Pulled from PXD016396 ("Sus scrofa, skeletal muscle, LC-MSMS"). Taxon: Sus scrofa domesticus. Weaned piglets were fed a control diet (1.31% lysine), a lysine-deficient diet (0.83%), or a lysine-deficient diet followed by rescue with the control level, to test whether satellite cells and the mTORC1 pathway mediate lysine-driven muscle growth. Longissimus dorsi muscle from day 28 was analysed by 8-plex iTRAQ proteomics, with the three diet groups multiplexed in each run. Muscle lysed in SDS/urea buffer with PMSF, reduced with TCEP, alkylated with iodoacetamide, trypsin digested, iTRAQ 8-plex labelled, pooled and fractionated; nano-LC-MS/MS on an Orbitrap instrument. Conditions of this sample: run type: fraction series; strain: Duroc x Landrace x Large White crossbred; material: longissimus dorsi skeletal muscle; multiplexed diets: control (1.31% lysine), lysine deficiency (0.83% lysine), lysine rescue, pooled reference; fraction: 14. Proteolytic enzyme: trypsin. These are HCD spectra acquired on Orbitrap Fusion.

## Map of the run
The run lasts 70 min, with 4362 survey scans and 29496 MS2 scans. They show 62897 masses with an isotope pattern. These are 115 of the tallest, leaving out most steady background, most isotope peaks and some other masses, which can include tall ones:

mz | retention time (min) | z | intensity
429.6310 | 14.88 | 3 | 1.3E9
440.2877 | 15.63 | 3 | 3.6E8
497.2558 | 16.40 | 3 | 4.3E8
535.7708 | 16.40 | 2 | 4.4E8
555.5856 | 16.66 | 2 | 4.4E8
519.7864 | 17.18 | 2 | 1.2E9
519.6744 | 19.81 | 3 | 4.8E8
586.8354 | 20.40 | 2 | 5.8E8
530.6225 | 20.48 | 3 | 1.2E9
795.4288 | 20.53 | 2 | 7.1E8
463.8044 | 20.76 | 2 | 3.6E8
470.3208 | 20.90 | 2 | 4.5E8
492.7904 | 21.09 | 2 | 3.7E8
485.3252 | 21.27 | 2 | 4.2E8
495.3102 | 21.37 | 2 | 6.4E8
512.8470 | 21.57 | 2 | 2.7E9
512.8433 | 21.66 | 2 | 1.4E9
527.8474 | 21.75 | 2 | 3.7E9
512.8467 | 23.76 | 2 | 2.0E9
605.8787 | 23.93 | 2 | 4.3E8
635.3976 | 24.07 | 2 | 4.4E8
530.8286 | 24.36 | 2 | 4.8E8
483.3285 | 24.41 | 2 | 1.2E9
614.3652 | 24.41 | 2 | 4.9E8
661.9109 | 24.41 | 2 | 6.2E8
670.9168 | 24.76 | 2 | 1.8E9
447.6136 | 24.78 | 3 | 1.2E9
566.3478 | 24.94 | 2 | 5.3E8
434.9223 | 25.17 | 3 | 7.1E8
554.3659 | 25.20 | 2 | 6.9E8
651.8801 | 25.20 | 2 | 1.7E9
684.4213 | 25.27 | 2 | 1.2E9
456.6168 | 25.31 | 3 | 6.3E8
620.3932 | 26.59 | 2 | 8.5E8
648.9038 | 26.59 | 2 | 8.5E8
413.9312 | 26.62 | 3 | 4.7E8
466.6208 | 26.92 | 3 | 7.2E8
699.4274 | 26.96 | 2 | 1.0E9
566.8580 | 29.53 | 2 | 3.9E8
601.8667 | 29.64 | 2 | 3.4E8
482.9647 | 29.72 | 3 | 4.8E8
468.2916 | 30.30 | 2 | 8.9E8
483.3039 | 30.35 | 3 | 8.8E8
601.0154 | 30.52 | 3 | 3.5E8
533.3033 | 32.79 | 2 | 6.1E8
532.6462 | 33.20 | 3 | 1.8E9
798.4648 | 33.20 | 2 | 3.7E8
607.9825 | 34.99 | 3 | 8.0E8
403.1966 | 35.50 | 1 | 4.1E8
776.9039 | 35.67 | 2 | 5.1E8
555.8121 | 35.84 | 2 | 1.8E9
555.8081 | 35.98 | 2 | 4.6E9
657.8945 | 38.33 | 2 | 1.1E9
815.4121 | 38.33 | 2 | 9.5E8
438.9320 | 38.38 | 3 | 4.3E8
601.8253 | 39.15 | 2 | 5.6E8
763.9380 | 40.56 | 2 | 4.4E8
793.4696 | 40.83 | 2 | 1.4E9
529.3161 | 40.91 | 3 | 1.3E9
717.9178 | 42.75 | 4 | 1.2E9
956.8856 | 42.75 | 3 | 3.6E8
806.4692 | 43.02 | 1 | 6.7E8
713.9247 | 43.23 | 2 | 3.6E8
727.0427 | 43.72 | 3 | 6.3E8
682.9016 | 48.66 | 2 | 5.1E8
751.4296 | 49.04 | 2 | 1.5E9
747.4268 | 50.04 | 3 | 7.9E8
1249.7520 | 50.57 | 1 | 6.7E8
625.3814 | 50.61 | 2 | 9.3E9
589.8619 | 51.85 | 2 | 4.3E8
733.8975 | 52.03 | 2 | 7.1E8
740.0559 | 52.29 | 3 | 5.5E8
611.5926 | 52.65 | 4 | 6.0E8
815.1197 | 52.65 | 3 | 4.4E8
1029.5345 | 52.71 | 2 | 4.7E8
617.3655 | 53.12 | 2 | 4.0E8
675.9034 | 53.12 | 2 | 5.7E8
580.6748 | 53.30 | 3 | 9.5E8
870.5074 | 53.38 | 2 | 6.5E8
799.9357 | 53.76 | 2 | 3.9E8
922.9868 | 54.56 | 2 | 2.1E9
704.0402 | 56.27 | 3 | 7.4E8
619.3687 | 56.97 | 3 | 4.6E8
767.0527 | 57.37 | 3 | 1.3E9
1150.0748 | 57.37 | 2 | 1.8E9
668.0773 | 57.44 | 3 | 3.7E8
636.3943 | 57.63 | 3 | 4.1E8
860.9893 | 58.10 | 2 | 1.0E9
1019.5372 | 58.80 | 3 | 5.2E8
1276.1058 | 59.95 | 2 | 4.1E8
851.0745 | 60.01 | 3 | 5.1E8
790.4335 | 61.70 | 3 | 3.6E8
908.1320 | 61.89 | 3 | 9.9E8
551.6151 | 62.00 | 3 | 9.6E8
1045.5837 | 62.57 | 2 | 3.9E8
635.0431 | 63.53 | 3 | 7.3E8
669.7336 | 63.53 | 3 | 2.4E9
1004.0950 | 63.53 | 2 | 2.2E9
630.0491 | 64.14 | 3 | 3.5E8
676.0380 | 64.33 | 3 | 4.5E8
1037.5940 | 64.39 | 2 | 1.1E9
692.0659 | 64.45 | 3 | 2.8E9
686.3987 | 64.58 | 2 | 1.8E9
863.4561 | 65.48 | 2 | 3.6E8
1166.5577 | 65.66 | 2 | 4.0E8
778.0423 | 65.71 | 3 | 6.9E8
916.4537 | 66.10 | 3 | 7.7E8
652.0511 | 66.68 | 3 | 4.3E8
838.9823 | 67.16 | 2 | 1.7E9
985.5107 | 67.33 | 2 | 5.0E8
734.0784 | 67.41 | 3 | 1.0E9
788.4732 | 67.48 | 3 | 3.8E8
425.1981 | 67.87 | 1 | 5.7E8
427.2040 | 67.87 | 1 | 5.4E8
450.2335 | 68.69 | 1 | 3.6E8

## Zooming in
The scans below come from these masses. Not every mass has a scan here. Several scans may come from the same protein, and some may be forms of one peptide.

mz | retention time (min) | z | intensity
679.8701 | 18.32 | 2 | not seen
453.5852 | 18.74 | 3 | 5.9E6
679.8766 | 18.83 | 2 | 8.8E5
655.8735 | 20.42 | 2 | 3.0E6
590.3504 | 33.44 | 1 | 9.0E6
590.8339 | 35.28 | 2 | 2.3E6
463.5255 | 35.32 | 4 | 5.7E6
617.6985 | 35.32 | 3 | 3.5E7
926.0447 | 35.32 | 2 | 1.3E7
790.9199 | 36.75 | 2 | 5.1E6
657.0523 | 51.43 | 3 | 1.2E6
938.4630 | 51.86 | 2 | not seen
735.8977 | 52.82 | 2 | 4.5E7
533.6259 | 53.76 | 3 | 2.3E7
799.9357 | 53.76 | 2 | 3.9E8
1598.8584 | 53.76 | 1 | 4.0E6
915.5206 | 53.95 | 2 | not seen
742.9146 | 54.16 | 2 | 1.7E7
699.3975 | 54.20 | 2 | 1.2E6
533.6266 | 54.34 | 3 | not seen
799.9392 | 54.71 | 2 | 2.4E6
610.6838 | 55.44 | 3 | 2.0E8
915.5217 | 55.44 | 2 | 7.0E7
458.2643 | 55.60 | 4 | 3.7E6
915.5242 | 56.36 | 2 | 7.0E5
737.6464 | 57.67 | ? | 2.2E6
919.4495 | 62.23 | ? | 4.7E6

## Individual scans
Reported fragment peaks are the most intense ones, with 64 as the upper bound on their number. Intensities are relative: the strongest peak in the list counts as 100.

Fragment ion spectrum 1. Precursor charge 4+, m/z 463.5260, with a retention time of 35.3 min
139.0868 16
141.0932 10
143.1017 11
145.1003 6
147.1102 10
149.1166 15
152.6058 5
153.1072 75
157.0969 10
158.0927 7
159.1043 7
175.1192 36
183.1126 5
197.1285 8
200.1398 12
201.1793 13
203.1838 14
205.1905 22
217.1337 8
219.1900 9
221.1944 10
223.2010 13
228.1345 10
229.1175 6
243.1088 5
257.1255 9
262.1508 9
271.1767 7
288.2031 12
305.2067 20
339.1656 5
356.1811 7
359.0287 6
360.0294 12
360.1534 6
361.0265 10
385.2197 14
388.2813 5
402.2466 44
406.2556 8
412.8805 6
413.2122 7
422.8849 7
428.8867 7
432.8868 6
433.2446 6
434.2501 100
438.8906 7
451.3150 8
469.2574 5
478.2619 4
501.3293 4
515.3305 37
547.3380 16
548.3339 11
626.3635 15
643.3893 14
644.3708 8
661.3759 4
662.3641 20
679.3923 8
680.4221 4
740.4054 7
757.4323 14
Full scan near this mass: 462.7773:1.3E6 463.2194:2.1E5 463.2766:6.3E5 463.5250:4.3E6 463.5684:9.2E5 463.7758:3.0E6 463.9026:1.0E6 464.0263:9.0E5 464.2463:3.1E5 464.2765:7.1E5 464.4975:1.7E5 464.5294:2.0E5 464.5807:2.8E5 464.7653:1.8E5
Labelled peaks:
y1 +R	175.1192
y2 +I	288.2031
y3 +N	402.2466
y4 +I	515.3305
y5 +Q	643.3893
y6 +N	757.4323
b2 +(itraq8)-EI	547.3380
b3 +D	662.3641
y1-NH3	158.0927
y2-NH3	271.1767
y3-NH3	385.2197
y5-NH3	626.3635
y6-NH3	740.4054
y8-NH3^2	644.3708
internal-IN-CO	200.1398
internal-IN	228.1345
internal-ID	229.1175
internal-NQ	243.1088
internal-DK(itraq8)	548.3339
Candidate: (itraq8)-EIDK(itraq8)NQINIR
Match confidence: high
Source protein: Myosin-binding protein C, slow-type (A0A480SD24)

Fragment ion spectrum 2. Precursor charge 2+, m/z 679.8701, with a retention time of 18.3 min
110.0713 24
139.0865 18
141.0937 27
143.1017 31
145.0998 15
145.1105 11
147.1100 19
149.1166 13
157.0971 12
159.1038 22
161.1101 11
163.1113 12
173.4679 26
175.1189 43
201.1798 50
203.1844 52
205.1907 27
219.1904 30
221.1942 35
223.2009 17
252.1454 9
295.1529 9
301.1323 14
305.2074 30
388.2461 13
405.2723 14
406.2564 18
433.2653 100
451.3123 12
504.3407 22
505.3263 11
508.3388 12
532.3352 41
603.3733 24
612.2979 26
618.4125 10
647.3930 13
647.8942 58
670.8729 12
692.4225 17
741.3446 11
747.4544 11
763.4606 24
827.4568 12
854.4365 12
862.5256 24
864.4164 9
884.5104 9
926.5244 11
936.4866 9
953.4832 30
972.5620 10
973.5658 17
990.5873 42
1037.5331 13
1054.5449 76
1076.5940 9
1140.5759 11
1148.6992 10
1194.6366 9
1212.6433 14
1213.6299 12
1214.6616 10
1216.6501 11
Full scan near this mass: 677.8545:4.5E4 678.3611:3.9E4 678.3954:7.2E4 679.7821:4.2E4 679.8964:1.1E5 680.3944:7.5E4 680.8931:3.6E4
Labelled peaks:
y1 +R	175.1189
y4 +HYH	612.2979
y5 +E	741.3446
y6 +I	854.4365
y7 +V	953.4832
b1 +(itraq8)-T	406.2564
b2 +V	505.3263
b3 +I	618.4125
b4 +E	747.4544
b5 +H	884.5104
y2-NH3	295.1529
parent-H2O^2	670.8729
imm H	110.0713
Candidate: (itraq8)-TVIEHYHR
Match confidence: high
Source protein: Myosin-binding protein C, slow-type (A0A480SD24)

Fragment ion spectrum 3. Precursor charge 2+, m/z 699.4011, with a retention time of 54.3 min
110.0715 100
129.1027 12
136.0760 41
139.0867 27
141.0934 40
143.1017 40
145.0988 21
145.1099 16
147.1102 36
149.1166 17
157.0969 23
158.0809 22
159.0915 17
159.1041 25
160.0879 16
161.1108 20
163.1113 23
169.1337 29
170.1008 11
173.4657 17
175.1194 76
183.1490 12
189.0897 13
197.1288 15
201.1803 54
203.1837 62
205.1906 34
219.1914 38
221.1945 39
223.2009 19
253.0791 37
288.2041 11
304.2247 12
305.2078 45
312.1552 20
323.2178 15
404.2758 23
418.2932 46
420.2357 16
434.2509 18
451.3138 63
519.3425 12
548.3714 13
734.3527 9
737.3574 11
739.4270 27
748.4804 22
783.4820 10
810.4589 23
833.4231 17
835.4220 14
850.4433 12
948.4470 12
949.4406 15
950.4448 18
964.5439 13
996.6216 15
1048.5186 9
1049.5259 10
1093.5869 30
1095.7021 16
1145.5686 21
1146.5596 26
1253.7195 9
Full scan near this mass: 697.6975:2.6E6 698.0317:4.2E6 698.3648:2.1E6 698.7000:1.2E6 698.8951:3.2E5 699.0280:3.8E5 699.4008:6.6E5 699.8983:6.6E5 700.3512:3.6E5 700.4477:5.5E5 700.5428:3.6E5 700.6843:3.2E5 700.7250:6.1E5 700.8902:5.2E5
Labelled peaks:
y1 +R	175.1194
y2 +I	288.2041
y6	748.4804
y8 +TD	964.5439
b1 +(itraq8)-E	434.2509
b4 +TDS	737.3574
b5 +I	850.4433
Candidate: (itraq8)-ETDSIIFIR
Match confidence: medium
Source protein: Myosin-binding protein C, slow-type (A0A480SD24), if the peptide is right

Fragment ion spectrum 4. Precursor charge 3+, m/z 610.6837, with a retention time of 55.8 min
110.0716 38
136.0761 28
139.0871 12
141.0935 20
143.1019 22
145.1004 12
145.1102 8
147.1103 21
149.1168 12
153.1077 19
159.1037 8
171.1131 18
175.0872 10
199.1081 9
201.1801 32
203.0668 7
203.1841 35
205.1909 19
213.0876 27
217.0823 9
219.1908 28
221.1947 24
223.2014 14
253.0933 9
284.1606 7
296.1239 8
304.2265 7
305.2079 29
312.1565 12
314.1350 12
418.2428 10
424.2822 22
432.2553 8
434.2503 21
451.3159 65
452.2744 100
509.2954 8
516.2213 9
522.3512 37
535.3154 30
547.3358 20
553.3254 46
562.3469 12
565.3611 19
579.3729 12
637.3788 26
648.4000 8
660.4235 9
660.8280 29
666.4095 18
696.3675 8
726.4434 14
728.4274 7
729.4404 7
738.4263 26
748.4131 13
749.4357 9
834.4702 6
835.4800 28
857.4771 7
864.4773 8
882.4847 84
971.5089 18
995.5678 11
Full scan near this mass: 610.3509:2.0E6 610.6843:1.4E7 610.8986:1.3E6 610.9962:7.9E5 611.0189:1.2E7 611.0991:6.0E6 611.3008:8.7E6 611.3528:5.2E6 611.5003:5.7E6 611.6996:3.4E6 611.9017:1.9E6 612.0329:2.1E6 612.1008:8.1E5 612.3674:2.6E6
Labelled peaks:
y1 +K(itraq8)	451.3159
y2 +A	522.3512
y3 +D	637.3788
y4 +T	738.4263
y5 +P	835.4800
y5^2	418.2428
b1 +(itraq8)-F	452.2744
b2 +T	553.3254
b3 +I	666.4095
b5 +TD	882.4847
b6 +L	995.5678
b2-H2O	535.3154
b3-H2O	648.4000
b5-H2O	864.4773
a1	424.2822
internal-PT-CO	171.1131
internal-PT	199.1081
internal-TD	217.0823
internal-PTD-H2O	296.1239
internal-PTD	314.1350
Candidate: (itraq8)-FTITDLPTDAK(itraq8)
Match confidence: high
Source protein: Myosin-binding protein C, slow-type (A0A480SD24)

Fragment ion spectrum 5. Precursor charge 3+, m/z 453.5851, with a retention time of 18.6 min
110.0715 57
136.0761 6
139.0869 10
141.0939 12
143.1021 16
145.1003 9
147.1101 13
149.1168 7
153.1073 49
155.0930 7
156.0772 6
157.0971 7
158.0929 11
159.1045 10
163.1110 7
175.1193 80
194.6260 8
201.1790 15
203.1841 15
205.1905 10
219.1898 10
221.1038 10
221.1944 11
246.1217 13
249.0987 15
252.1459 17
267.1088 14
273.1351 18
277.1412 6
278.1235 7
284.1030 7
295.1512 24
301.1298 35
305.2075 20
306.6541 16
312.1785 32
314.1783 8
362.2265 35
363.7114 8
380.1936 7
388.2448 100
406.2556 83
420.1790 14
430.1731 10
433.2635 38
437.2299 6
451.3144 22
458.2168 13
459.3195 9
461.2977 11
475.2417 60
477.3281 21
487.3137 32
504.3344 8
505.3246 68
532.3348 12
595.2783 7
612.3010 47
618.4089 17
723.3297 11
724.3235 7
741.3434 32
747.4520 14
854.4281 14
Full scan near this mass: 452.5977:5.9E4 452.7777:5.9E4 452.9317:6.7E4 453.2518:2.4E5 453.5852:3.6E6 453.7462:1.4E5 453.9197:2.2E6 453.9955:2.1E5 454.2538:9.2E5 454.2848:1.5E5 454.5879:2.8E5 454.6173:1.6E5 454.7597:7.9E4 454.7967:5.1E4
Same neutral mass as scan 2, at another charge and at about the same time. The peaks in common include that scan's b2, b3, b4, y1, y4, y5 and y6.
Labelled peaks:
y1 +R	175.1193
y2 +H	312.1785
y3 +Y	475.2417
y4 +H	612.3010
y4^2	306.6541
y5 +E	741.3434
y6 +I	854.4281
b2 +(itraq8)-TV	505.3246
b3 +I	618.4089
b4 +E	747.4520
y1-NH3	158.0929
y2-NH3	295.1512
y3-NH3	458.2168
y4-NH3	595.2783
y5-H2O	723.3297
y5-NH3	724.3235
b2-H2O	487.3137
internal-EH-H2O	249.0987
internal-EH	267.1088
internal-HY-CO	273.1351
internal-HY	301.1298
internal-IEH	380.1936
internal-EHY	430.1731
imm H	110.0715
imm Y	136.0761
Candidate: (itraq8)-TVIEHYHR
Match confidence: high
Source protein: Myosin-binding protein C, slow-type (A0A480SD24)

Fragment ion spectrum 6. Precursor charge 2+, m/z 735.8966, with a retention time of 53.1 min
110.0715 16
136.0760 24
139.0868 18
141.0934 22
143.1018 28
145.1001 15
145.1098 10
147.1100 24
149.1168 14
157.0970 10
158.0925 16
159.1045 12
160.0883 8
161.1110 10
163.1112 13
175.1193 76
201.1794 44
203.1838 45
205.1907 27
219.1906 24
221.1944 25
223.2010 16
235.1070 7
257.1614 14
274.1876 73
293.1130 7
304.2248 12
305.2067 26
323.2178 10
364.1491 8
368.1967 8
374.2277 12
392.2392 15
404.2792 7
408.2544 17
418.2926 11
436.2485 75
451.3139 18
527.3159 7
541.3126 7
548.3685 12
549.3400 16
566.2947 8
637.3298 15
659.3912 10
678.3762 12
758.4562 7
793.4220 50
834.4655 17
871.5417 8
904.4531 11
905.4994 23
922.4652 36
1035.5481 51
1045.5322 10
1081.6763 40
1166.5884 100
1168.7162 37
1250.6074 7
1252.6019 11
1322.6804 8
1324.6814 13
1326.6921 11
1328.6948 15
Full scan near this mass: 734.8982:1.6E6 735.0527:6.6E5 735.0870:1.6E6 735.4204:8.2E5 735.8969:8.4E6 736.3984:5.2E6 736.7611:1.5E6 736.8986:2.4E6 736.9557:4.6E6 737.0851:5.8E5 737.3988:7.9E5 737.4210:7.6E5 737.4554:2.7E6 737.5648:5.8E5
Labelled peaks:
y1 +R	175.1193
y2 +V	274.1876
y4 +YE	566.2947
y5 +A	637.3298
y7 +GV	793.4220
y8 +E	922.4652
y9 +I	1035.5481
b1 +(itraq8)-M	436.2485
b2 +I	549.3400
b3 +E	678.3762
b5 +GV	834.4655
b6 +A	905.4994
y1-NH3	158.0925
y2-NH3	257.1614
y8-H2O	904.4531
a1	408.2544
internal-AYE	364.1491
imm Y	136.0760
Candidate: (itraq8)-MIEGVAYEVR
Match confidence: high
Source protein: Myosin-binding protein C, slow-type (A0A480SD24)

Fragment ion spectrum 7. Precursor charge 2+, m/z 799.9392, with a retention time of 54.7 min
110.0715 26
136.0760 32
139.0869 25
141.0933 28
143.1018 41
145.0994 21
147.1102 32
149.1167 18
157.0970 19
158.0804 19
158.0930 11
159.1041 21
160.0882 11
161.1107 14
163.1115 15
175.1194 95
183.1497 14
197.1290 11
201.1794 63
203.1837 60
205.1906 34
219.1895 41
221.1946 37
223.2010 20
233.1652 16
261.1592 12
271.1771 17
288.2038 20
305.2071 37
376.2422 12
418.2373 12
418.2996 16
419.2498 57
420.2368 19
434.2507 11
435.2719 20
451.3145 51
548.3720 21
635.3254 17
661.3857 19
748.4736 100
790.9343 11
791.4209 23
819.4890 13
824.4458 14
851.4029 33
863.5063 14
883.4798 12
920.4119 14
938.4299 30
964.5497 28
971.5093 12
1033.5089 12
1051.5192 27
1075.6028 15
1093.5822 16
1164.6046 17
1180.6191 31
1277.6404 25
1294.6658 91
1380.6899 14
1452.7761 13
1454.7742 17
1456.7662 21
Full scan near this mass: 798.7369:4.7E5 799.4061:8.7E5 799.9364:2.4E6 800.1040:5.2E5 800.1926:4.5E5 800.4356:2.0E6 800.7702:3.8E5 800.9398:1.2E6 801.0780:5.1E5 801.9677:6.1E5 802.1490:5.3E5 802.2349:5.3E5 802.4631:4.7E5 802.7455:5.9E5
Labelled peaks:
y1 +R	175.1194
y2 +I	288.2038
y3 +F	435.2719
y6 +SII	748.4736
y7 +D	863.5063
y8 +T	964.5497
y9 +E	1093.5822
y10 +S	1180.6191
b1 +(itraq8)-N	419.2498
b3 +SE	635.3254
b5 +TD	851.4029
b6 +S	938.4299
b7 +I	1051.5192
b8 +I	1164.6046
y1-NH3	158.0930
y2-NH3	271.1771
y3-NH3	418.2373
b6-H2O	920.4119
b7-H2O	1033.5089
b9-NH3	1294.6658
parent-H2O^2	790.9343
parent-NH3^2	791.4209
internal-IF-CO	233.1652
internal-IF	261.1592
Candidate: (itraq8)-NSETDSIIFIR
Match confidence: high
Source protein: Myosin-binding protein C, slow-type (A0A480SD24)

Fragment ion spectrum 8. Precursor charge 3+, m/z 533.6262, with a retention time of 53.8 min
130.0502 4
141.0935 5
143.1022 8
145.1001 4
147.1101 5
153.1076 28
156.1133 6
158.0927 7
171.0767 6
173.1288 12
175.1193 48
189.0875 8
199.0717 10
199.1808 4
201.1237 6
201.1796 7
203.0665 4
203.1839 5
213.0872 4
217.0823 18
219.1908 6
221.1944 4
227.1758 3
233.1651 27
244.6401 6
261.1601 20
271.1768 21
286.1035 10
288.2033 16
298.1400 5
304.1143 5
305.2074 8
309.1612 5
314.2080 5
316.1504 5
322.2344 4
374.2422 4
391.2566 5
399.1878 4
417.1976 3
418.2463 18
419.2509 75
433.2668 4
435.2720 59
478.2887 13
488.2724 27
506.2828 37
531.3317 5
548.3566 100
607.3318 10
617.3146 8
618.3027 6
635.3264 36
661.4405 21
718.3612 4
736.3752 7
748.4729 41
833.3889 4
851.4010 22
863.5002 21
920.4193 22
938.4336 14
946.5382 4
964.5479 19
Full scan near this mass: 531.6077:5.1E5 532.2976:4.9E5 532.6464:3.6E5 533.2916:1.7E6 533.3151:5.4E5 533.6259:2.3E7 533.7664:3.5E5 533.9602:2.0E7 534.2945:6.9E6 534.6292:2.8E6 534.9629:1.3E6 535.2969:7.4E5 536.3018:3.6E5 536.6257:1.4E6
The same neutral mass as scan 7, at another charge. Recurring here: scan 7's b5, b6, y1, y2, y3, y6, y7 and y8.
Labelled peaks:
y1 +R	175.1193
y2 +I	288.2033
y3 +F	435.2720
y4 +I	548.3566
y5 +I	661.4405
y6 +S	748.4729
y7 +D	863.5002
y8 +T	964.5479
b2 +(itraq8)-NS	506.2828
b3 +E	635.3264
b4 +T	736.3752
b5 +D	851.4010
b6 +S	938.4336
y1-NH3	158.0927
y2-NH3	271.1768
y3-NH3	418.2463
y4-NH3	531.3317
y8-H2O	946.5382
b2-H2O	488.2724
b3-H2O	617.3146
b3-NH3	618.3027
b4-H2O	718.3612
b5-H2O	833.3889
b6-H2O	920.4193
a1	391.2566
a2	478.2887
a3	607.3318
internal-SI-CO	173.1288
internal-SE-CO	189.0875
internal-SE-H2O	199.0717
internal-II-CO	199.1808
internal-SI	201.1237
internal-DS	203.0665
internal-SE	217.0823
internal-II	227.1758
internal-IF-CO	233.1651
internal-IF	261.1601
internal-TDS-H2O	286.1035
internal-DSI-H2O	298.1400
internal-TDS	304.1143
internal-SII	314.2080
internal-DSI	316.1504
internal-IIF	374.2422
internal-TDSI	417.1976
Candidate: (itraq8)-NSETDSIIFIR
Match confidence: high
Source protein: Myosin-binding protein C, slow-type (A0A480SD24)

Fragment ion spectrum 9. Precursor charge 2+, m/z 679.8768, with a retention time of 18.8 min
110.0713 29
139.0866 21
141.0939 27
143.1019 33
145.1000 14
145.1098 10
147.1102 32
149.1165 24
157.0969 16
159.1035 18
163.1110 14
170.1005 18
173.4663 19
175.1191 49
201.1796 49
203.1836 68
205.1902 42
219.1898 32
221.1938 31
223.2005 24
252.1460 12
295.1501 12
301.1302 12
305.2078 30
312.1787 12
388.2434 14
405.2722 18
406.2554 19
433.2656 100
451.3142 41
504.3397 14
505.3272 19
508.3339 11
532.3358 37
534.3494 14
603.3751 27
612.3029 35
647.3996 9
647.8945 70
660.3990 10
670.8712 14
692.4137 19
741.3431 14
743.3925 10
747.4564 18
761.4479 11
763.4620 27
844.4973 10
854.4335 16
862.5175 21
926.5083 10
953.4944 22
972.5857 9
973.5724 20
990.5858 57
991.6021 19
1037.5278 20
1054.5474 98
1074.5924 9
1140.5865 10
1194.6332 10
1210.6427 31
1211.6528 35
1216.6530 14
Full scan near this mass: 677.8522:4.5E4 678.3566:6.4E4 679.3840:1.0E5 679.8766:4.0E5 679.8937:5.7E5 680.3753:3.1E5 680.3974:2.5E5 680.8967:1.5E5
The same neutral mass as scan 5, at another charge and at about the same time. Shared peaks include scan 5's b2, b4, y1, y2, y4, y5 and y6.
Labelled peaks:
y1 +R	175.1191
y2 +H	312.1787
y4 +HY	612.3029
y5 +E	741.3431
y6 +I	854.4335
y7 +V	953.4944
b1 +(itraq8)-T	406.2554
b2 +V	505.3272
b4 +IE	747.4564
y2-NH3	295.1501
parent-H2O^2	670.8712
imm H	110.0713
Candidate: (itraq8)-TVIEHYHR
Match confidence: high
Source protein: Myosin-binding protein C, slow-type (A0A480SD24)

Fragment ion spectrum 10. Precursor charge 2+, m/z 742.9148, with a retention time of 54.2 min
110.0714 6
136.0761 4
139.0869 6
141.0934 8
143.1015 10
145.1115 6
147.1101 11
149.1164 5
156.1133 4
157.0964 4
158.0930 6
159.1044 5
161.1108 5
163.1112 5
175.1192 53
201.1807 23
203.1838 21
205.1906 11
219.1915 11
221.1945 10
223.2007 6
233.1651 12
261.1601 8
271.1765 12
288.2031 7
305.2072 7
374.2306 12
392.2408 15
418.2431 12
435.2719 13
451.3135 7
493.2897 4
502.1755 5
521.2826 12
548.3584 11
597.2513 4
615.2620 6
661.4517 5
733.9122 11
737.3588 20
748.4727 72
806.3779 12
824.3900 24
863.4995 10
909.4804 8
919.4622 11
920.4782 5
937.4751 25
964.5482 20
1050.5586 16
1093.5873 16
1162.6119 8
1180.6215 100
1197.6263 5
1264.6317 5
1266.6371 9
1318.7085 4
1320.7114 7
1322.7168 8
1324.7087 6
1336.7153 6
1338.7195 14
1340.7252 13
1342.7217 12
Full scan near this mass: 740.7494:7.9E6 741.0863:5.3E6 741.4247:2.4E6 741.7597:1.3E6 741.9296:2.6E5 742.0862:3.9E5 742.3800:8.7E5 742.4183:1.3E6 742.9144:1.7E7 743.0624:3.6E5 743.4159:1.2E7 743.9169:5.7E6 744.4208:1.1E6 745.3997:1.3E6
Compared with scan 8, the neutral mass is about 114.04 Da lighter. Recurring here: scan 8's y1, y2, y3, y4, y6, y7 and y8. Moved by the same mass: scan 8's b2 to 392.2408 (b1 here), b3 to 521.2826 (b2 here), b5 to 737.3588 (b4 here), b6 to 824.3900 (b5 here).
Labelled peaks:
y1 +R	175.1192
y2 +I	288.2031
y3 +F	435.2719
y4 +I	548.3584
y6 +SI	748.4727
y7 +D	863.4995
y8 +T	964.5482
y9 +E	1093.5873
b1 +(itraq8)-S	392.2408
b2 +E	521.2826
b4 +TD	737.3588
b5 +S	824.3900
b6 +I	937.4751
b7 +I	1050.5586
b8 +F	1197.6263
y1-NH3	158.0930
y2-NH3	271.1765
y3-NH3	418.2431
b5-H2O	806.3779
b6-H2O	919.4622
a2	493.2897
a6	909.4804
parent-H2O^2	733.9122
internal-IF-CO	233.1651
internal-IF	261.1601
Candidate: (itraq8)-SETDSIIFIR
Match confidence: high
Source protein: Myosin-binding protein C, slow-type (A0A480SD24)

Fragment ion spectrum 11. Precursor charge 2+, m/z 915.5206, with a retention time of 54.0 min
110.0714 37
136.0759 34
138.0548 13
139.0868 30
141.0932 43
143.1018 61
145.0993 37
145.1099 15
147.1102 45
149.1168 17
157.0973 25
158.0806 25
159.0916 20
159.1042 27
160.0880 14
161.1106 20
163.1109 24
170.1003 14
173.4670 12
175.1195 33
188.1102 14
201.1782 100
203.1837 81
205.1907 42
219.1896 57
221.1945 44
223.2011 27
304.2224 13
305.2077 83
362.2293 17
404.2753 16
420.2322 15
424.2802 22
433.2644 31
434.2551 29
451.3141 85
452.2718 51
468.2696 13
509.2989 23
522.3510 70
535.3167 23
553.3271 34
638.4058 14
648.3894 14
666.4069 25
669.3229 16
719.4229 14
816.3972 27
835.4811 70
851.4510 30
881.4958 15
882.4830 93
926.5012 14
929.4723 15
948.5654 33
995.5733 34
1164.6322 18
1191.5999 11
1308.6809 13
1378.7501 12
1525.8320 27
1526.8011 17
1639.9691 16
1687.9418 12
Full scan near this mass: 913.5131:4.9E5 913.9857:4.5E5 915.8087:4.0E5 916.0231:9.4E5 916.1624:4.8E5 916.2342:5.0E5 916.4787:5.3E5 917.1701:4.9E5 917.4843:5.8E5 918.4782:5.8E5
The same neutral mass as scan 4, in a different charge state, but 2 min earlier. Shared peaks include that scan's b1, b2, b3, b5, b6, y1, y2 and y5.
Labelled peaks:
y1 +K(itraq8)	451.3141
y2 +A	522.3510
y5 +PTD	835.4811
y6 +L	948.5654
y8 +TD	1164.6322
y10 +TI	1378.7501
b1 +(itraq8)-F	452.2718
b2 +T	553.3271
b3 +I	666.4069
b5 +TD	882.4830
b6 +L	995.5733
b9 +PTD	1308.6809
b2-H2O	535.3167
b3-H2O	648.3894
a1	424.2802
a3	638.4058
tag ion	305.2077
Candidate: (itraq8)-FTITDLPTDAK(itraq8)
Match confidence: high
Source protein: Myosin-binding protein C, slow-type (A0A480SD24)

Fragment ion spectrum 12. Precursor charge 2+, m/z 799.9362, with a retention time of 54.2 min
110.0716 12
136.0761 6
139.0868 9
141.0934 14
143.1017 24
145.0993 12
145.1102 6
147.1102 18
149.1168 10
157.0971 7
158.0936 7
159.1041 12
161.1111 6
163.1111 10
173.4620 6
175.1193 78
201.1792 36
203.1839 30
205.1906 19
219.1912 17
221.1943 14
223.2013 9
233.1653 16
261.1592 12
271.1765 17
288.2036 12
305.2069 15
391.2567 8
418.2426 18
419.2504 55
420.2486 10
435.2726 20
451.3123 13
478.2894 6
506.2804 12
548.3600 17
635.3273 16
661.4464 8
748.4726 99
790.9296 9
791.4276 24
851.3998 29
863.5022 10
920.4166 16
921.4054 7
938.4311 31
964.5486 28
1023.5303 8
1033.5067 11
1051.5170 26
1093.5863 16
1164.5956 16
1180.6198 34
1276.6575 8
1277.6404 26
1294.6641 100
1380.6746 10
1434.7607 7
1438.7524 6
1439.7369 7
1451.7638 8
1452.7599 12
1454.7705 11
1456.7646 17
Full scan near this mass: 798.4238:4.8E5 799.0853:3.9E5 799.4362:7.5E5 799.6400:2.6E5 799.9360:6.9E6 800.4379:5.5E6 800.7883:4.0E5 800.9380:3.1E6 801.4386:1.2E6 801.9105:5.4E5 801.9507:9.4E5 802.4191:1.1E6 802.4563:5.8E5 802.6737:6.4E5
Same neutral mass as scan 8, at another charge and at about the same time. The peaks in common include scan 8's y1, y2, y3, y4, y5, y6, y7 and y8.
Labelled peaks:
y1 +R	175.1193
y2 +I	288.2036
y3 +F	435.2726
y4 +I	548.3600
y5 +I	661.4464
y6 +S	748.4726
y7 +D	863.5022
y8 +T	964.5486
y9 +E	1093.5863
y10 +S	1180.6198
b1 +(itraq8)-N	419.2504
b2 +S	506.2804
b3 +E	635.3273
b5 +TD	851.3998
b6 +S	938.4311
b7 +I	1051.5170
b8 +I	1164.5956
y1-NH3	158.0936
y2-NH3	271.1765
y3-NH3	418.2426
b6-H2O	920.4166
b6-NH3	921.4054
b7-H2O	1033.5067
b9-NH3	1294.6641
a1	391.2567
a2	478.2894
a7	1023.5303
parent-H2O^2	790.9296
parent-NH3^2	791.4276
internal-IF-CO	233.1653
internal-IF	261.1592
Candidate: (itraq8)-NSETDSIIFIR
Match confidence: high
Source protein: Myosin-binding protein C, slow-type (A0A480SD24)

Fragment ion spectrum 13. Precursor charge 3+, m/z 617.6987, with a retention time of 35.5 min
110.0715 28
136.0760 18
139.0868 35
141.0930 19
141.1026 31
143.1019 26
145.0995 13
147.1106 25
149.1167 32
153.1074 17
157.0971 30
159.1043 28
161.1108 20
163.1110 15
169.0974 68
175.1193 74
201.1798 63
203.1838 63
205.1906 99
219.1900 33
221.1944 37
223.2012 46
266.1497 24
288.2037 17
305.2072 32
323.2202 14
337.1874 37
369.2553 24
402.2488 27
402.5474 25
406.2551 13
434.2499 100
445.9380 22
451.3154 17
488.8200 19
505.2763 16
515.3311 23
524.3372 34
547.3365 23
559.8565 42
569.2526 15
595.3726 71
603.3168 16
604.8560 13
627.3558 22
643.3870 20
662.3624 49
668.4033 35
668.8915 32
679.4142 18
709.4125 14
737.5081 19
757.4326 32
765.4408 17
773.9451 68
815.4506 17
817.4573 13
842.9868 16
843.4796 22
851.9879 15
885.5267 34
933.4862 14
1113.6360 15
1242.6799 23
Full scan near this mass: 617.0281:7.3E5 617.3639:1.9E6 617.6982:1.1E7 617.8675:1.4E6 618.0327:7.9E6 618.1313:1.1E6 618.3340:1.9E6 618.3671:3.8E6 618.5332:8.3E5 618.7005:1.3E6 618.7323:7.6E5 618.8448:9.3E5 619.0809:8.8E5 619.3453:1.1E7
Same neutral mass as scan 1, at another charge and at about the same time. Shared peaks include scan 1's b2, b3, y1, y2, y3, y4, y5 and y6.
Labelled peaks:
y1 +R	175.1193
y2 +I	288.2037
y3 +N	402.2488
y4 +I	515.3311
y5 +Q	643.3870
y6 +N	757.4326
y7^2 +K(itraq8)	595.3726
y9^2 +ID	709.4125
b1 +(itraq8)-E	434.2499
b2 +I	547.3365
b3 +D	662.3624
b5^2 +K(itraq8)N	604.8560
b6^2 +Q	668.8915
b8-NH3^2	773.9451
a1	406.2551
Candidate: (itraq8)-EIDK(itraq8)NQINIR
Match confidence: high
Source protein: Myosin-binding protein C, slow-type (A0A480SD24)

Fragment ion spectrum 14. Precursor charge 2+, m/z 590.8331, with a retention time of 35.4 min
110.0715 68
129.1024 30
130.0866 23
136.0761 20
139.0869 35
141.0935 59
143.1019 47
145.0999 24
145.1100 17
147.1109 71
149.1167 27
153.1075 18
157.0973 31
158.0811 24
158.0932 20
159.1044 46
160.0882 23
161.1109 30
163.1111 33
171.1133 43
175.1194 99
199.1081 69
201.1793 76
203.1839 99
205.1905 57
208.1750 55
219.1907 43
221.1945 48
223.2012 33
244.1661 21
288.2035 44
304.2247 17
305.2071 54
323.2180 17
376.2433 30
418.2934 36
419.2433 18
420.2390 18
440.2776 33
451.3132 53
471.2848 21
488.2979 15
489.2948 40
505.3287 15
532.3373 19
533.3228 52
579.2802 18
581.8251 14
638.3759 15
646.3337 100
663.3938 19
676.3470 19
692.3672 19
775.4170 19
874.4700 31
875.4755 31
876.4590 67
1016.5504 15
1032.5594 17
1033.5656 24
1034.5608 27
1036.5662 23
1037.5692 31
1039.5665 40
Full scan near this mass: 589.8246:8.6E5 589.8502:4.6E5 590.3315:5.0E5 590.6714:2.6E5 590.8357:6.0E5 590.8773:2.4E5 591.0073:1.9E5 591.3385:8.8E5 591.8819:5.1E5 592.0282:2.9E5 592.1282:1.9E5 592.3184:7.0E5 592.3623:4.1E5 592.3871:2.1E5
Labelled peaks: -
Candidate: no reliable match

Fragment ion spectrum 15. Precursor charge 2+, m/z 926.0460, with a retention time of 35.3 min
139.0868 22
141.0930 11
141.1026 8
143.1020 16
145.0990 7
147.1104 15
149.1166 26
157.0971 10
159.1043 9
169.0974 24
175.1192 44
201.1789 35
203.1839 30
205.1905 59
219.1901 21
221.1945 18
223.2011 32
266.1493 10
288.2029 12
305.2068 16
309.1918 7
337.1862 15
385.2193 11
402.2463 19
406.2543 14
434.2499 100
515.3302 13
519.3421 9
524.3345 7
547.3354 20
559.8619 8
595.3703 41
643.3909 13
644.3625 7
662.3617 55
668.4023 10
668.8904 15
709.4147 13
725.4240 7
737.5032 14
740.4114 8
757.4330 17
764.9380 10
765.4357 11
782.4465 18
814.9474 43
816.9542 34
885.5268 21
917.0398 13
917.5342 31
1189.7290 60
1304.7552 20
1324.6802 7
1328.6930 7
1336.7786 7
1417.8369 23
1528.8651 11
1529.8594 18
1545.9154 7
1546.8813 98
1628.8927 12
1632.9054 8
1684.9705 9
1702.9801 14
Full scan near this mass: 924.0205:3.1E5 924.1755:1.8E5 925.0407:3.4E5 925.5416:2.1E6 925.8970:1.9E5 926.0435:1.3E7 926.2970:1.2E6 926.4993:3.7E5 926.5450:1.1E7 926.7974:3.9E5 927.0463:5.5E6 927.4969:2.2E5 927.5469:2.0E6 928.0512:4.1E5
Same neutral mass as scan 1, at another charge and at about the same time. The peaks in common include that scan's b2, b3, y1, y2, y3, y4, y5 and y6.
Labelled peaks:
y1 +R	175.1192
y2 +I	288.2029
y3 +N	402.2463
y4 +I	515.3302
y5 +Q	643.3909
y6 +N	757.4330
y7 +K(itraq8)	1189.7290
y7^2	595.3703
y8 +D	1304.7552
y9 +I	1417.8369
y9^2	709.4147
b1 +(itraq8)-E	434.2499
b2 +I	547.3354
b3 +D	662.3617
b6 +K(itraq8)NQ	1336.7786
b6^2	668.8904
b7^2 +I	725.4240
b8^2 +N	782.4465
y3-NH3	385.2193
y6-NH3	740.4114
b3-H2O	644.3625
b8-H2O	1545.9154
b8-NH3	1546.8813
a1	406.2543
a2	519.3421
parent-H2O^2	917.0398
parent-NH3^2	917.5342
Candidate: (itraq8)-EIDK(itraq8)NQINIR
Match confidence: high
Source protein: Myosin-binding protein C, slow-type (A0A480SD24)

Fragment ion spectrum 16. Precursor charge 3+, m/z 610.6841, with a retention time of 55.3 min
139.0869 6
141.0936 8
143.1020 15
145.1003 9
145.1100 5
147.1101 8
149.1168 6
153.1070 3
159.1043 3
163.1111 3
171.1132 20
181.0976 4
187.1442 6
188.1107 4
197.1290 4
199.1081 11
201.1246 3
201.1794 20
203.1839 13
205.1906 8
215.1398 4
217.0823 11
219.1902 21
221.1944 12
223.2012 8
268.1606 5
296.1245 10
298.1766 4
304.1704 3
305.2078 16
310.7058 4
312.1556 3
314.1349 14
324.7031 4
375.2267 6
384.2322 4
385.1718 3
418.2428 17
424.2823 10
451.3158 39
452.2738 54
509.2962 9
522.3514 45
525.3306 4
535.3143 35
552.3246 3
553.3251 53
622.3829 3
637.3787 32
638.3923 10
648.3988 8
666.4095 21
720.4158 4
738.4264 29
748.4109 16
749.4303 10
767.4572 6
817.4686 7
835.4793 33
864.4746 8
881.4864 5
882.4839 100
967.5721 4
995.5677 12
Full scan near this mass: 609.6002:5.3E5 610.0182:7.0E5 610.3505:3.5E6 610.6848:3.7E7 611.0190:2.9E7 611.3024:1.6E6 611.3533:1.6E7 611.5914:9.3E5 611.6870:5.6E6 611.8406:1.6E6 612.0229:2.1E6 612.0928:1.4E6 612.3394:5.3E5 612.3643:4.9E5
The same precursor as scan 4 and at about the same time. Shared peaks include scan 4's b5, b6, y1, y2, y3, y4, y5 and y5^2.
Labelled peaks:
y1 +K(itraq8)	451.3158
y2 +A	522.3514
y3 +D	637.3787
y4 +T	738.4264
y5 +P	835.4793
y5^2	418.2428
b1 +(itraq8)-F	452.2738
b2 +T	553.3251
b3 +I	666.4095
b4 +T	767.4572
b5 +D	882.4839
b6 +L	995.5677
y4-H2O	720.4158
y5-H2O	817.4686
b2-H2O	535.3143
b3-H2O	648.3988
b5-H2O	864.4746
a1	424.2823
a2	525.3306
a6	967.5721
internal-PT-CO	171.1132
internal-PT-H2O	181.0976
internal-TI-CO	187.1442
internal-TI-H2O	197.1290
internal-PT	199.1081
internal-TI	215.1398
internal-TD	217.0823
internal-PTD-H2O	296.1245
internal-PTD	314.1349
internal-PTDA	385.1718
Candidate: (itraq8)-FTITDLPTDAK(itraq8)
Match confidence: high
Source protein: Myosin-binding protein C, slow-type (A0A480SD24)

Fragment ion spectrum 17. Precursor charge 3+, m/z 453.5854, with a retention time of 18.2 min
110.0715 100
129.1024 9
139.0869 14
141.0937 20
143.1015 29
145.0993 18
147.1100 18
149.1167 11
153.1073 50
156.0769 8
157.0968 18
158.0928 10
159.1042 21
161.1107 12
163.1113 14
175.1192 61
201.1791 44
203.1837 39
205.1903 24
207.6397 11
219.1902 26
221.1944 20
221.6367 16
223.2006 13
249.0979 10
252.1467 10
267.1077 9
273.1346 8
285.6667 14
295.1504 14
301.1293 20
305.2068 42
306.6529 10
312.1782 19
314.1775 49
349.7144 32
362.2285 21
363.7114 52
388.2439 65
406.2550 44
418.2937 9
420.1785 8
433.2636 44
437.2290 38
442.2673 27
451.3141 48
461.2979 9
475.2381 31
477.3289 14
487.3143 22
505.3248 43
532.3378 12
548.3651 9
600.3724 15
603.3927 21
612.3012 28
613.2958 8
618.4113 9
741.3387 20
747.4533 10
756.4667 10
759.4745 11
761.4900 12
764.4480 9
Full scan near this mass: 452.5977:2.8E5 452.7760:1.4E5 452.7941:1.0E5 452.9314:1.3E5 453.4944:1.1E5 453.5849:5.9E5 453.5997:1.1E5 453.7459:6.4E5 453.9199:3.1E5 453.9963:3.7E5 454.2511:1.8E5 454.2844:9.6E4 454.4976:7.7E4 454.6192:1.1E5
The same precursor as scan 5 and at about the same time. Recurring here: that scan's b3, b4, y1, y2, y3, y4, y4^2 and y5.
Labelled peaks:
y1 +R	175.1192
y2 +H	312.1782
y3 +Y	475.2381
y4 +H	612.3012
y4^2	306.6529
y5 +E	741.3387
b1 +(itraq8)-T	406.2550
b2 +V	505.3248
b3 +I	618.4113
b4 +E	747.4533
y1-NH3	158.0928
y2-NH3	295.1504
b2-H2O	487.3143
a2	477.3289
imm H	110.0715
Candidate: (itraq8)-TVIEHYHR
Match confidence: high
Source protein: Myosin-binding protein C, slow-type (A0A480SD24)

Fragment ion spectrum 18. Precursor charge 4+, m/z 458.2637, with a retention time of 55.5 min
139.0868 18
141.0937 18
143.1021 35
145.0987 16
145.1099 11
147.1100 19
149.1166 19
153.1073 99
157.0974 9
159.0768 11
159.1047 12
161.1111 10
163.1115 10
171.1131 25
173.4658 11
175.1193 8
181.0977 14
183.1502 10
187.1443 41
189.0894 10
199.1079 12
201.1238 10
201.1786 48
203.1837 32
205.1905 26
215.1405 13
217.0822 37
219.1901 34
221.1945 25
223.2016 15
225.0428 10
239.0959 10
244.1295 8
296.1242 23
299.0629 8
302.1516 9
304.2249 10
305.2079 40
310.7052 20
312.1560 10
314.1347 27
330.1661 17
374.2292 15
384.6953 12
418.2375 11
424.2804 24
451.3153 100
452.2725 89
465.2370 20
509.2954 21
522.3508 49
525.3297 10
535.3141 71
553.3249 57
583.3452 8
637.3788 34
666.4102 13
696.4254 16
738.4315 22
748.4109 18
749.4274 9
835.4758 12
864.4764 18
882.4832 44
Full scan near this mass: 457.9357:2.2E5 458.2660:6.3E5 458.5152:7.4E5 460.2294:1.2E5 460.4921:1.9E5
Same neutral mass as scan 11, at another charge, but 2 min later. The peaks in common include that scan's b1, b2, b3, b5, y1, y2 and y5.
Labelled peaks:
y1 +K(itraq8)	451.3153
y2 +A	522.3508
y3 +D	637.3788
y4 +T	738.4315
y5 +P	835.4758
y5^2	418.2375
b1 +(itraq8)-F	452.2725
b2 +T	553.3249
b3 +I	666.4102
b5 +TD	882.4832
b2-H2O	535.3141
b5-H2O	864.4764
a1	424.2804
a2	525.3297
internal-PTD-H2O	296.1242
internal-ITD-H2O	312.1560
internal-PTD	314.1347
internal-ITD	330.1661
tag ion	305.2079
Candidate: (itraq8)-FTITDLPTDAK(itraq8)
Match confidence: high
Source protein: Myosin-binding protein C, slow-type (A0A480SD24)

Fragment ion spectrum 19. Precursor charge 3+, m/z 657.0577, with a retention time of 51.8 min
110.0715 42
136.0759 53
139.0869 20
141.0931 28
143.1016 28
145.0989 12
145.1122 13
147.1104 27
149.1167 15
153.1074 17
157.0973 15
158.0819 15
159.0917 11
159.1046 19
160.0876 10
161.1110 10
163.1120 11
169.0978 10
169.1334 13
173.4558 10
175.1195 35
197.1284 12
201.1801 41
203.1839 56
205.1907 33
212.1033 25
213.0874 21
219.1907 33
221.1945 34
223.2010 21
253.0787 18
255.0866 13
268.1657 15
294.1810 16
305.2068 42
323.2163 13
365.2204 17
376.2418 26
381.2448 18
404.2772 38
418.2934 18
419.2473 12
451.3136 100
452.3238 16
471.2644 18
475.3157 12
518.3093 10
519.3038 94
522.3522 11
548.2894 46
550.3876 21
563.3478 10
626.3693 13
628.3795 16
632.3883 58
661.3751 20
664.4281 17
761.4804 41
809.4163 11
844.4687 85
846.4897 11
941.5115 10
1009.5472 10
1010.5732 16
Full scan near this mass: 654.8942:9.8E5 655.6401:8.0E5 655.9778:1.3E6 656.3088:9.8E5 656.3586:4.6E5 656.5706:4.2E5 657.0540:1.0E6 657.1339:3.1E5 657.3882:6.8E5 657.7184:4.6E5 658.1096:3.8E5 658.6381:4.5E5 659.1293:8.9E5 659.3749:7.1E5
Labelled peaks:
y1 +K(itraq8)	451.3136
y2 +V	550.3876
y3 +N	664.4281
y4 +P	761.4804
y4^2	381.2448
y8^2	563.3478
b1 +(itraq8)-V	404.2772
b2 +D	519.3038
b3 +I	632.3883
b5 +PD	844.4687
b6 +P	941.5115
internal-PVA	268.1657
internal-PPV	294.1810
Candidate: (itraq8)-VDIPDPPVAPNVK(itraq8)
Match confidence: high
Source protein: Myosin-binding protein C, slow-type (A0A480SD24)

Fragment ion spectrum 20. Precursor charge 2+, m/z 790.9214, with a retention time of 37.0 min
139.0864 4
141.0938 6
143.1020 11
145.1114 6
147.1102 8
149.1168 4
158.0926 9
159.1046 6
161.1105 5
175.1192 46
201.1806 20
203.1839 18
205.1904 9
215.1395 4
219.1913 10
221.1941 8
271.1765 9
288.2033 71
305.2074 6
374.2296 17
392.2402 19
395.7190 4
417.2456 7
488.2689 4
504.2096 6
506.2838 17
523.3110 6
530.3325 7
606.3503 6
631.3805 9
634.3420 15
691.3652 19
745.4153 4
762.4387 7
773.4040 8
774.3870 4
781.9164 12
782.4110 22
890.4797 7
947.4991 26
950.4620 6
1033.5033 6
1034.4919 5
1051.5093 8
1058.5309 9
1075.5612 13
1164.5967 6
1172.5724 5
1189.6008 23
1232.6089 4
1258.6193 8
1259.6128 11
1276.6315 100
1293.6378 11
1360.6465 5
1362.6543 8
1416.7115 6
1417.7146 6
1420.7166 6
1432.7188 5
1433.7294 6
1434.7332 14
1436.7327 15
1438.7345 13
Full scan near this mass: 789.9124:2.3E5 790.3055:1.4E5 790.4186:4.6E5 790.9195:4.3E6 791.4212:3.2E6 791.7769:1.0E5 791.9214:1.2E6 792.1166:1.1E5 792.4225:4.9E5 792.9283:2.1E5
Labelled peaks:
y1 +R	175.1192
y2 +I	288.2033
y3 +E	417.2456
y4 +L	530.3325
y5 +T	631.3805
y7 +VC(cam)	890.4797
y8 +G	947.4991
y9 +Q	1075.5612
y10 +N	1189.6008
b1 +(itraq8)-S	392.2402
b2 +N	506.2838
b3 +Q	634.3420
b4 +G	691.3652
b6 +VC(cam)	950.4620
b7 +T	1051.5093
b8 +L	1164.5967
b9 +E	1293.6378
y1-NH3	158.0926
y2-NH3	271.1765
y6-NH3	774.3870
y9-NH3	1058.5309
y10-NH3	1172.5724
b2-H2O	488.2689
b5-NH3	773.4040
b7-H2O	1033.5033
b7-NH3	1034.4919
b9-NH3	1276.6315
a3	606.3503
parent-H2O^2	781.9164
parent-NH3^2	782.4110
internal-TL	215.1395
internal-C(cam)TLE	504.2096
Candidate: (itraq8)-SNQGVC(cam)TLEIR
Match confidence: high
Source protein: Myosin-binding protein C, slow-type (A0A480SD24)

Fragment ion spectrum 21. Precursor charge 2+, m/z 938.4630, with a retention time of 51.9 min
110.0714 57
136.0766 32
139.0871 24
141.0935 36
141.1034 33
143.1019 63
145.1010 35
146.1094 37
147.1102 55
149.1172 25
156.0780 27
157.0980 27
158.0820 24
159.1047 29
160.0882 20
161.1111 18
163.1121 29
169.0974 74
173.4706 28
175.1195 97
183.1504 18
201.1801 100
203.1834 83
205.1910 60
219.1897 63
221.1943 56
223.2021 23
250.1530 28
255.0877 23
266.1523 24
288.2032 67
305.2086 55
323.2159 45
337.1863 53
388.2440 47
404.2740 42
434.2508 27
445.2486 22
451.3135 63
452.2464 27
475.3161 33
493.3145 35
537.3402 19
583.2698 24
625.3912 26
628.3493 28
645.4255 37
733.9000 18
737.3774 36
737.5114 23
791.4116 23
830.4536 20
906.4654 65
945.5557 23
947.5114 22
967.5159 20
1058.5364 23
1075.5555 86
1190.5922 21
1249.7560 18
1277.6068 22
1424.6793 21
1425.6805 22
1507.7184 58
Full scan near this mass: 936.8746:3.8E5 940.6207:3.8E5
Compared with scan 20, the neutral mass is about 295.08 Da heavier. Recurring here: that scan's y1, y2, y8 and y9.
Labelled peaks:
y1 +R	175.1195
y2 +I	288.2032
y6	791.4116
y8 +GV	947.5114
y9 +Q	1075.5555
y10 +N(deam)	1190.5922
y11 +S	1277.6068
y12 +F	1424.6793
b1 +(itraq8)-M(ox)	452.2464
y9-NH3	1058.5364
b4-CH4SO	737.3774
parent-CH4SO^2	906.4654
y12 iso1	1425.6805
Candidate: (itraq8)-M(ox)FSN(deam)QGVC(cam)TLEIR
Match confidence: high
Source protein: Myosin-binding protein C, slow-type (A0A480SD24)

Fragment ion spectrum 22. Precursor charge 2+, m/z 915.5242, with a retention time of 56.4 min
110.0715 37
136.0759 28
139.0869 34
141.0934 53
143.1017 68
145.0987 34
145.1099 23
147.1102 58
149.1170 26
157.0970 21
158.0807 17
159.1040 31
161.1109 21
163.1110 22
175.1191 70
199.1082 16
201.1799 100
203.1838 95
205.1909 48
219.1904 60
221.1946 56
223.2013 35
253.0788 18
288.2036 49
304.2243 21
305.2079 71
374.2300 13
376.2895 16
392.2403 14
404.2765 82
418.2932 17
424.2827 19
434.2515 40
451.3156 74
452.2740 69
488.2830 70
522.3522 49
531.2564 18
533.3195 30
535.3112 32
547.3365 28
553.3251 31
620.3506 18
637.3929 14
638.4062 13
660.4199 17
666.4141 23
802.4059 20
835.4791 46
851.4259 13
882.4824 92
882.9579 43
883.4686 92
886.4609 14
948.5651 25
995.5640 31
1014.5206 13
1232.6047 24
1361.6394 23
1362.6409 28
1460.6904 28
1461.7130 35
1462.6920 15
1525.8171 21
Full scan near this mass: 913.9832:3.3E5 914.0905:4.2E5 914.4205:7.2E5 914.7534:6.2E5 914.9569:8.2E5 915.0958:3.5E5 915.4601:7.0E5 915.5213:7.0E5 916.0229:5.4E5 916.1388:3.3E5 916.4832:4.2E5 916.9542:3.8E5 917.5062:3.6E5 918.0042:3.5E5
Same neutral mass as scan 16, at another charge. Shared peaks include that scan's b1, b2, b3, b5, b6, y1, y2 and y5.
Labelled peaks:
y1 +K(itraq8)	451.3156
y2 +A	522.3522
y5 +PTD	835.4791
y6 +L	948.5651
b1 +(itraq8)-F	452.2740
b2 +T	553.3251
b3 +I	666.4141
b5 +TD	882.4824
b6 +L	995.5640
y3-NH3	620.3506
b2-H2O	535.3112
a1	424.2827
Candidate: (itraq8)-FTITDLPTDAK(itraq8)
Match confidence: high
Source protein: Myosin-binding protein C, slow-type (A0A480SD24)

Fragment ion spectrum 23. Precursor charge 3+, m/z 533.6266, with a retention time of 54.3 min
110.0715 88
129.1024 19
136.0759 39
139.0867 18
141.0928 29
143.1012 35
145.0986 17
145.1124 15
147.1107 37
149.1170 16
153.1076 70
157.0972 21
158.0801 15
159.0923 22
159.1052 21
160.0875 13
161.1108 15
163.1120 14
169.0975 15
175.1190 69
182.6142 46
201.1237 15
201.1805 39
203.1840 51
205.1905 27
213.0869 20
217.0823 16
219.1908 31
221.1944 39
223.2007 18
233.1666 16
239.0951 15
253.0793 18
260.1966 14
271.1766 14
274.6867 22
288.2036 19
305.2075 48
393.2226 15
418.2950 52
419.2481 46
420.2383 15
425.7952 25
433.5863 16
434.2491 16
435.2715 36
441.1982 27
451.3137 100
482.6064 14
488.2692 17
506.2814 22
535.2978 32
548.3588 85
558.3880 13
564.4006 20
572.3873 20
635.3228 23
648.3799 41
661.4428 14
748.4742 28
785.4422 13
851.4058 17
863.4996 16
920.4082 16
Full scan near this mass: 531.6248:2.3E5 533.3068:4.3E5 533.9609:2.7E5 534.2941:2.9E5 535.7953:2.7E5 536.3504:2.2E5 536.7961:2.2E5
Same neutral mass as scan 12, at another charge and at about the same time. Shared peaks include scan 12's b5, y1, y2, y3, y4, y5, y6 and y7.
Labelled peaks:
y1 +R	175.1190
y2 +I	288.2036
y3 +F	435.2715
y4 +I	548.3588
y4^2	274.6867
y5 +I	661.4428
y6 +S	748.4742
y7 +D	863.4996
b1 +(itraq8)-N	419.2481
b2 +S	506.2814
b3 +E	635.3228
b5 +TD	851.4058
y2-NH3	271.1766
b2-H2O	488.2692
Candidate: (itraq8)-NSETDSIIFIR
Match confidence: high
Source protein: Myosin-binding protein C, slow-type (A0A480SD24)

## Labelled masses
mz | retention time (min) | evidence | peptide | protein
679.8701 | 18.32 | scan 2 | (itraq8)-TVIEHYHR | Myosin-binding protein C, slow-type (A0A480SD24)
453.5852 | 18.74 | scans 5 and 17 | (itraq8)-TVIEHYHR | Myosin-binding protein C, slow-type (A0A480SD24)
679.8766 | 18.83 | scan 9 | (itraq8)-TVIEHYHR | Myosin-binding protein C, slow-type (A0A480SD24)
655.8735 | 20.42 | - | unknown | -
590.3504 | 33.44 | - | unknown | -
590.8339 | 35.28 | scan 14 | unknown | -
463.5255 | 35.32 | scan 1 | (itraq8)-EIDK(itraq8)NQINIR | Myosin-binding protein C, slow-type (A0A480SD24)
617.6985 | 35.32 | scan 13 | (itraq8)-EIDK(itraq8)NQINIR | Myosin-binding protein C, slow-type (A0A480SD24)
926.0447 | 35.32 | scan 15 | (itraq8)-EIDK(itraq8)NQINIR | Myosin-binding protein C, slow-type (A0A480SD24)
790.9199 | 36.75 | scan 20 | (itraq8)-SNQGVC(cam)TLEIR | Myosin-binding protein C, slow-type (A0A480SD24)
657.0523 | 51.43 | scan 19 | (itraq8)-VDIPDPPVAPNVK(itraq8) | Myosin-binding protein C, slow-type (A0A480SD24)
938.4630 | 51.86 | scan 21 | (itraq8)-M(ox)FSN(deam)QGVC(cam)TLEIR | Myosin-binding protein C, slow-type (A0A480SD24)
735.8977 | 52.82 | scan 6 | (itraq8)-MIEGVAYEVR | Myosin-binding protein C, slow-type (A0A480SD24)
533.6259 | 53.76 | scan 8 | (itraq8)-NSETDSIIFIR | Myosin-binding protein C, slow-type (A0A480SD24)
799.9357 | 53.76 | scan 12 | (itraq8)-NSETDSIIFIR | Myosin-binding protein C, slow-type (A0A480SD24)
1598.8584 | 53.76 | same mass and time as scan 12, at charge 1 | (itraq8)-NSETDSIIFIR | Myosin-binding protein C, slow-type (A0A480SD24)
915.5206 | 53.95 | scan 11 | (itraq8)-FTITDLPTDAK(itraq8) | Myosin-binding protein C, slow-type (A0A480SD24)
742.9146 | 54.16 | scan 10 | (itraq8)-SETDSIIFIR | Myosin-binding protein C, slow-type (A0A480SD24)
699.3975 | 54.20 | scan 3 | (itraq8)-ETDSIIFIR (uncertain) | Myosin-binding protein C, slow-type (A0A480SD24), if the peptide is right
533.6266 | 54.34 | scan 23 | (itraq8)-NSETDSIIFIR | Myosin-binding protein C, slow-type (A0A480SD24)
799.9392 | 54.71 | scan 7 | (itraq8)-NSETDSIIFIR | Myosin-binding protein C, slow-type (A0A480SD24)
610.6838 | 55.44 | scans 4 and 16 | (itraq8)-FTITDLPTDAK(itraq8) | Myosin-binding protein C, slow-type (A0A480SD24)
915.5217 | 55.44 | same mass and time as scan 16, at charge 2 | (itraq8)-FTITDLPTDAK(itraq8) | Myosin-binding protein C, slow-type (A0A480SD24)
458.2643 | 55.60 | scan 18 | (itraq8)-FTITDLPTDAK(itraq8) | Myosin-binding protein C, slow-type (A0A480SD24)
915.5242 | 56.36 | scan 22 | (itraq8)-FTITDLPTDAK(itraq8) | Myosin-binding protein C, slow-type (A0A480SD24)
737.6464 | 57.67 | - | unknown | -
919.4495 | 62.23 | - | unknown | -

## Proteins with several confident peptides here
- Scans 1, 2, 4, 5, 6, 7, 8, 9, 10, 11, 12, 13, 15, 16, 17, 18, 19, 20, 21, 22 and 23: 9 peptides of Myosin-binding protein C, slow-type (A0A480SD24). These scans cover residues 644-656, 711-720, 804-814, 888-908, 989-996 and 1104-1116 of its 1150 residues. Scan 3 may belong here too.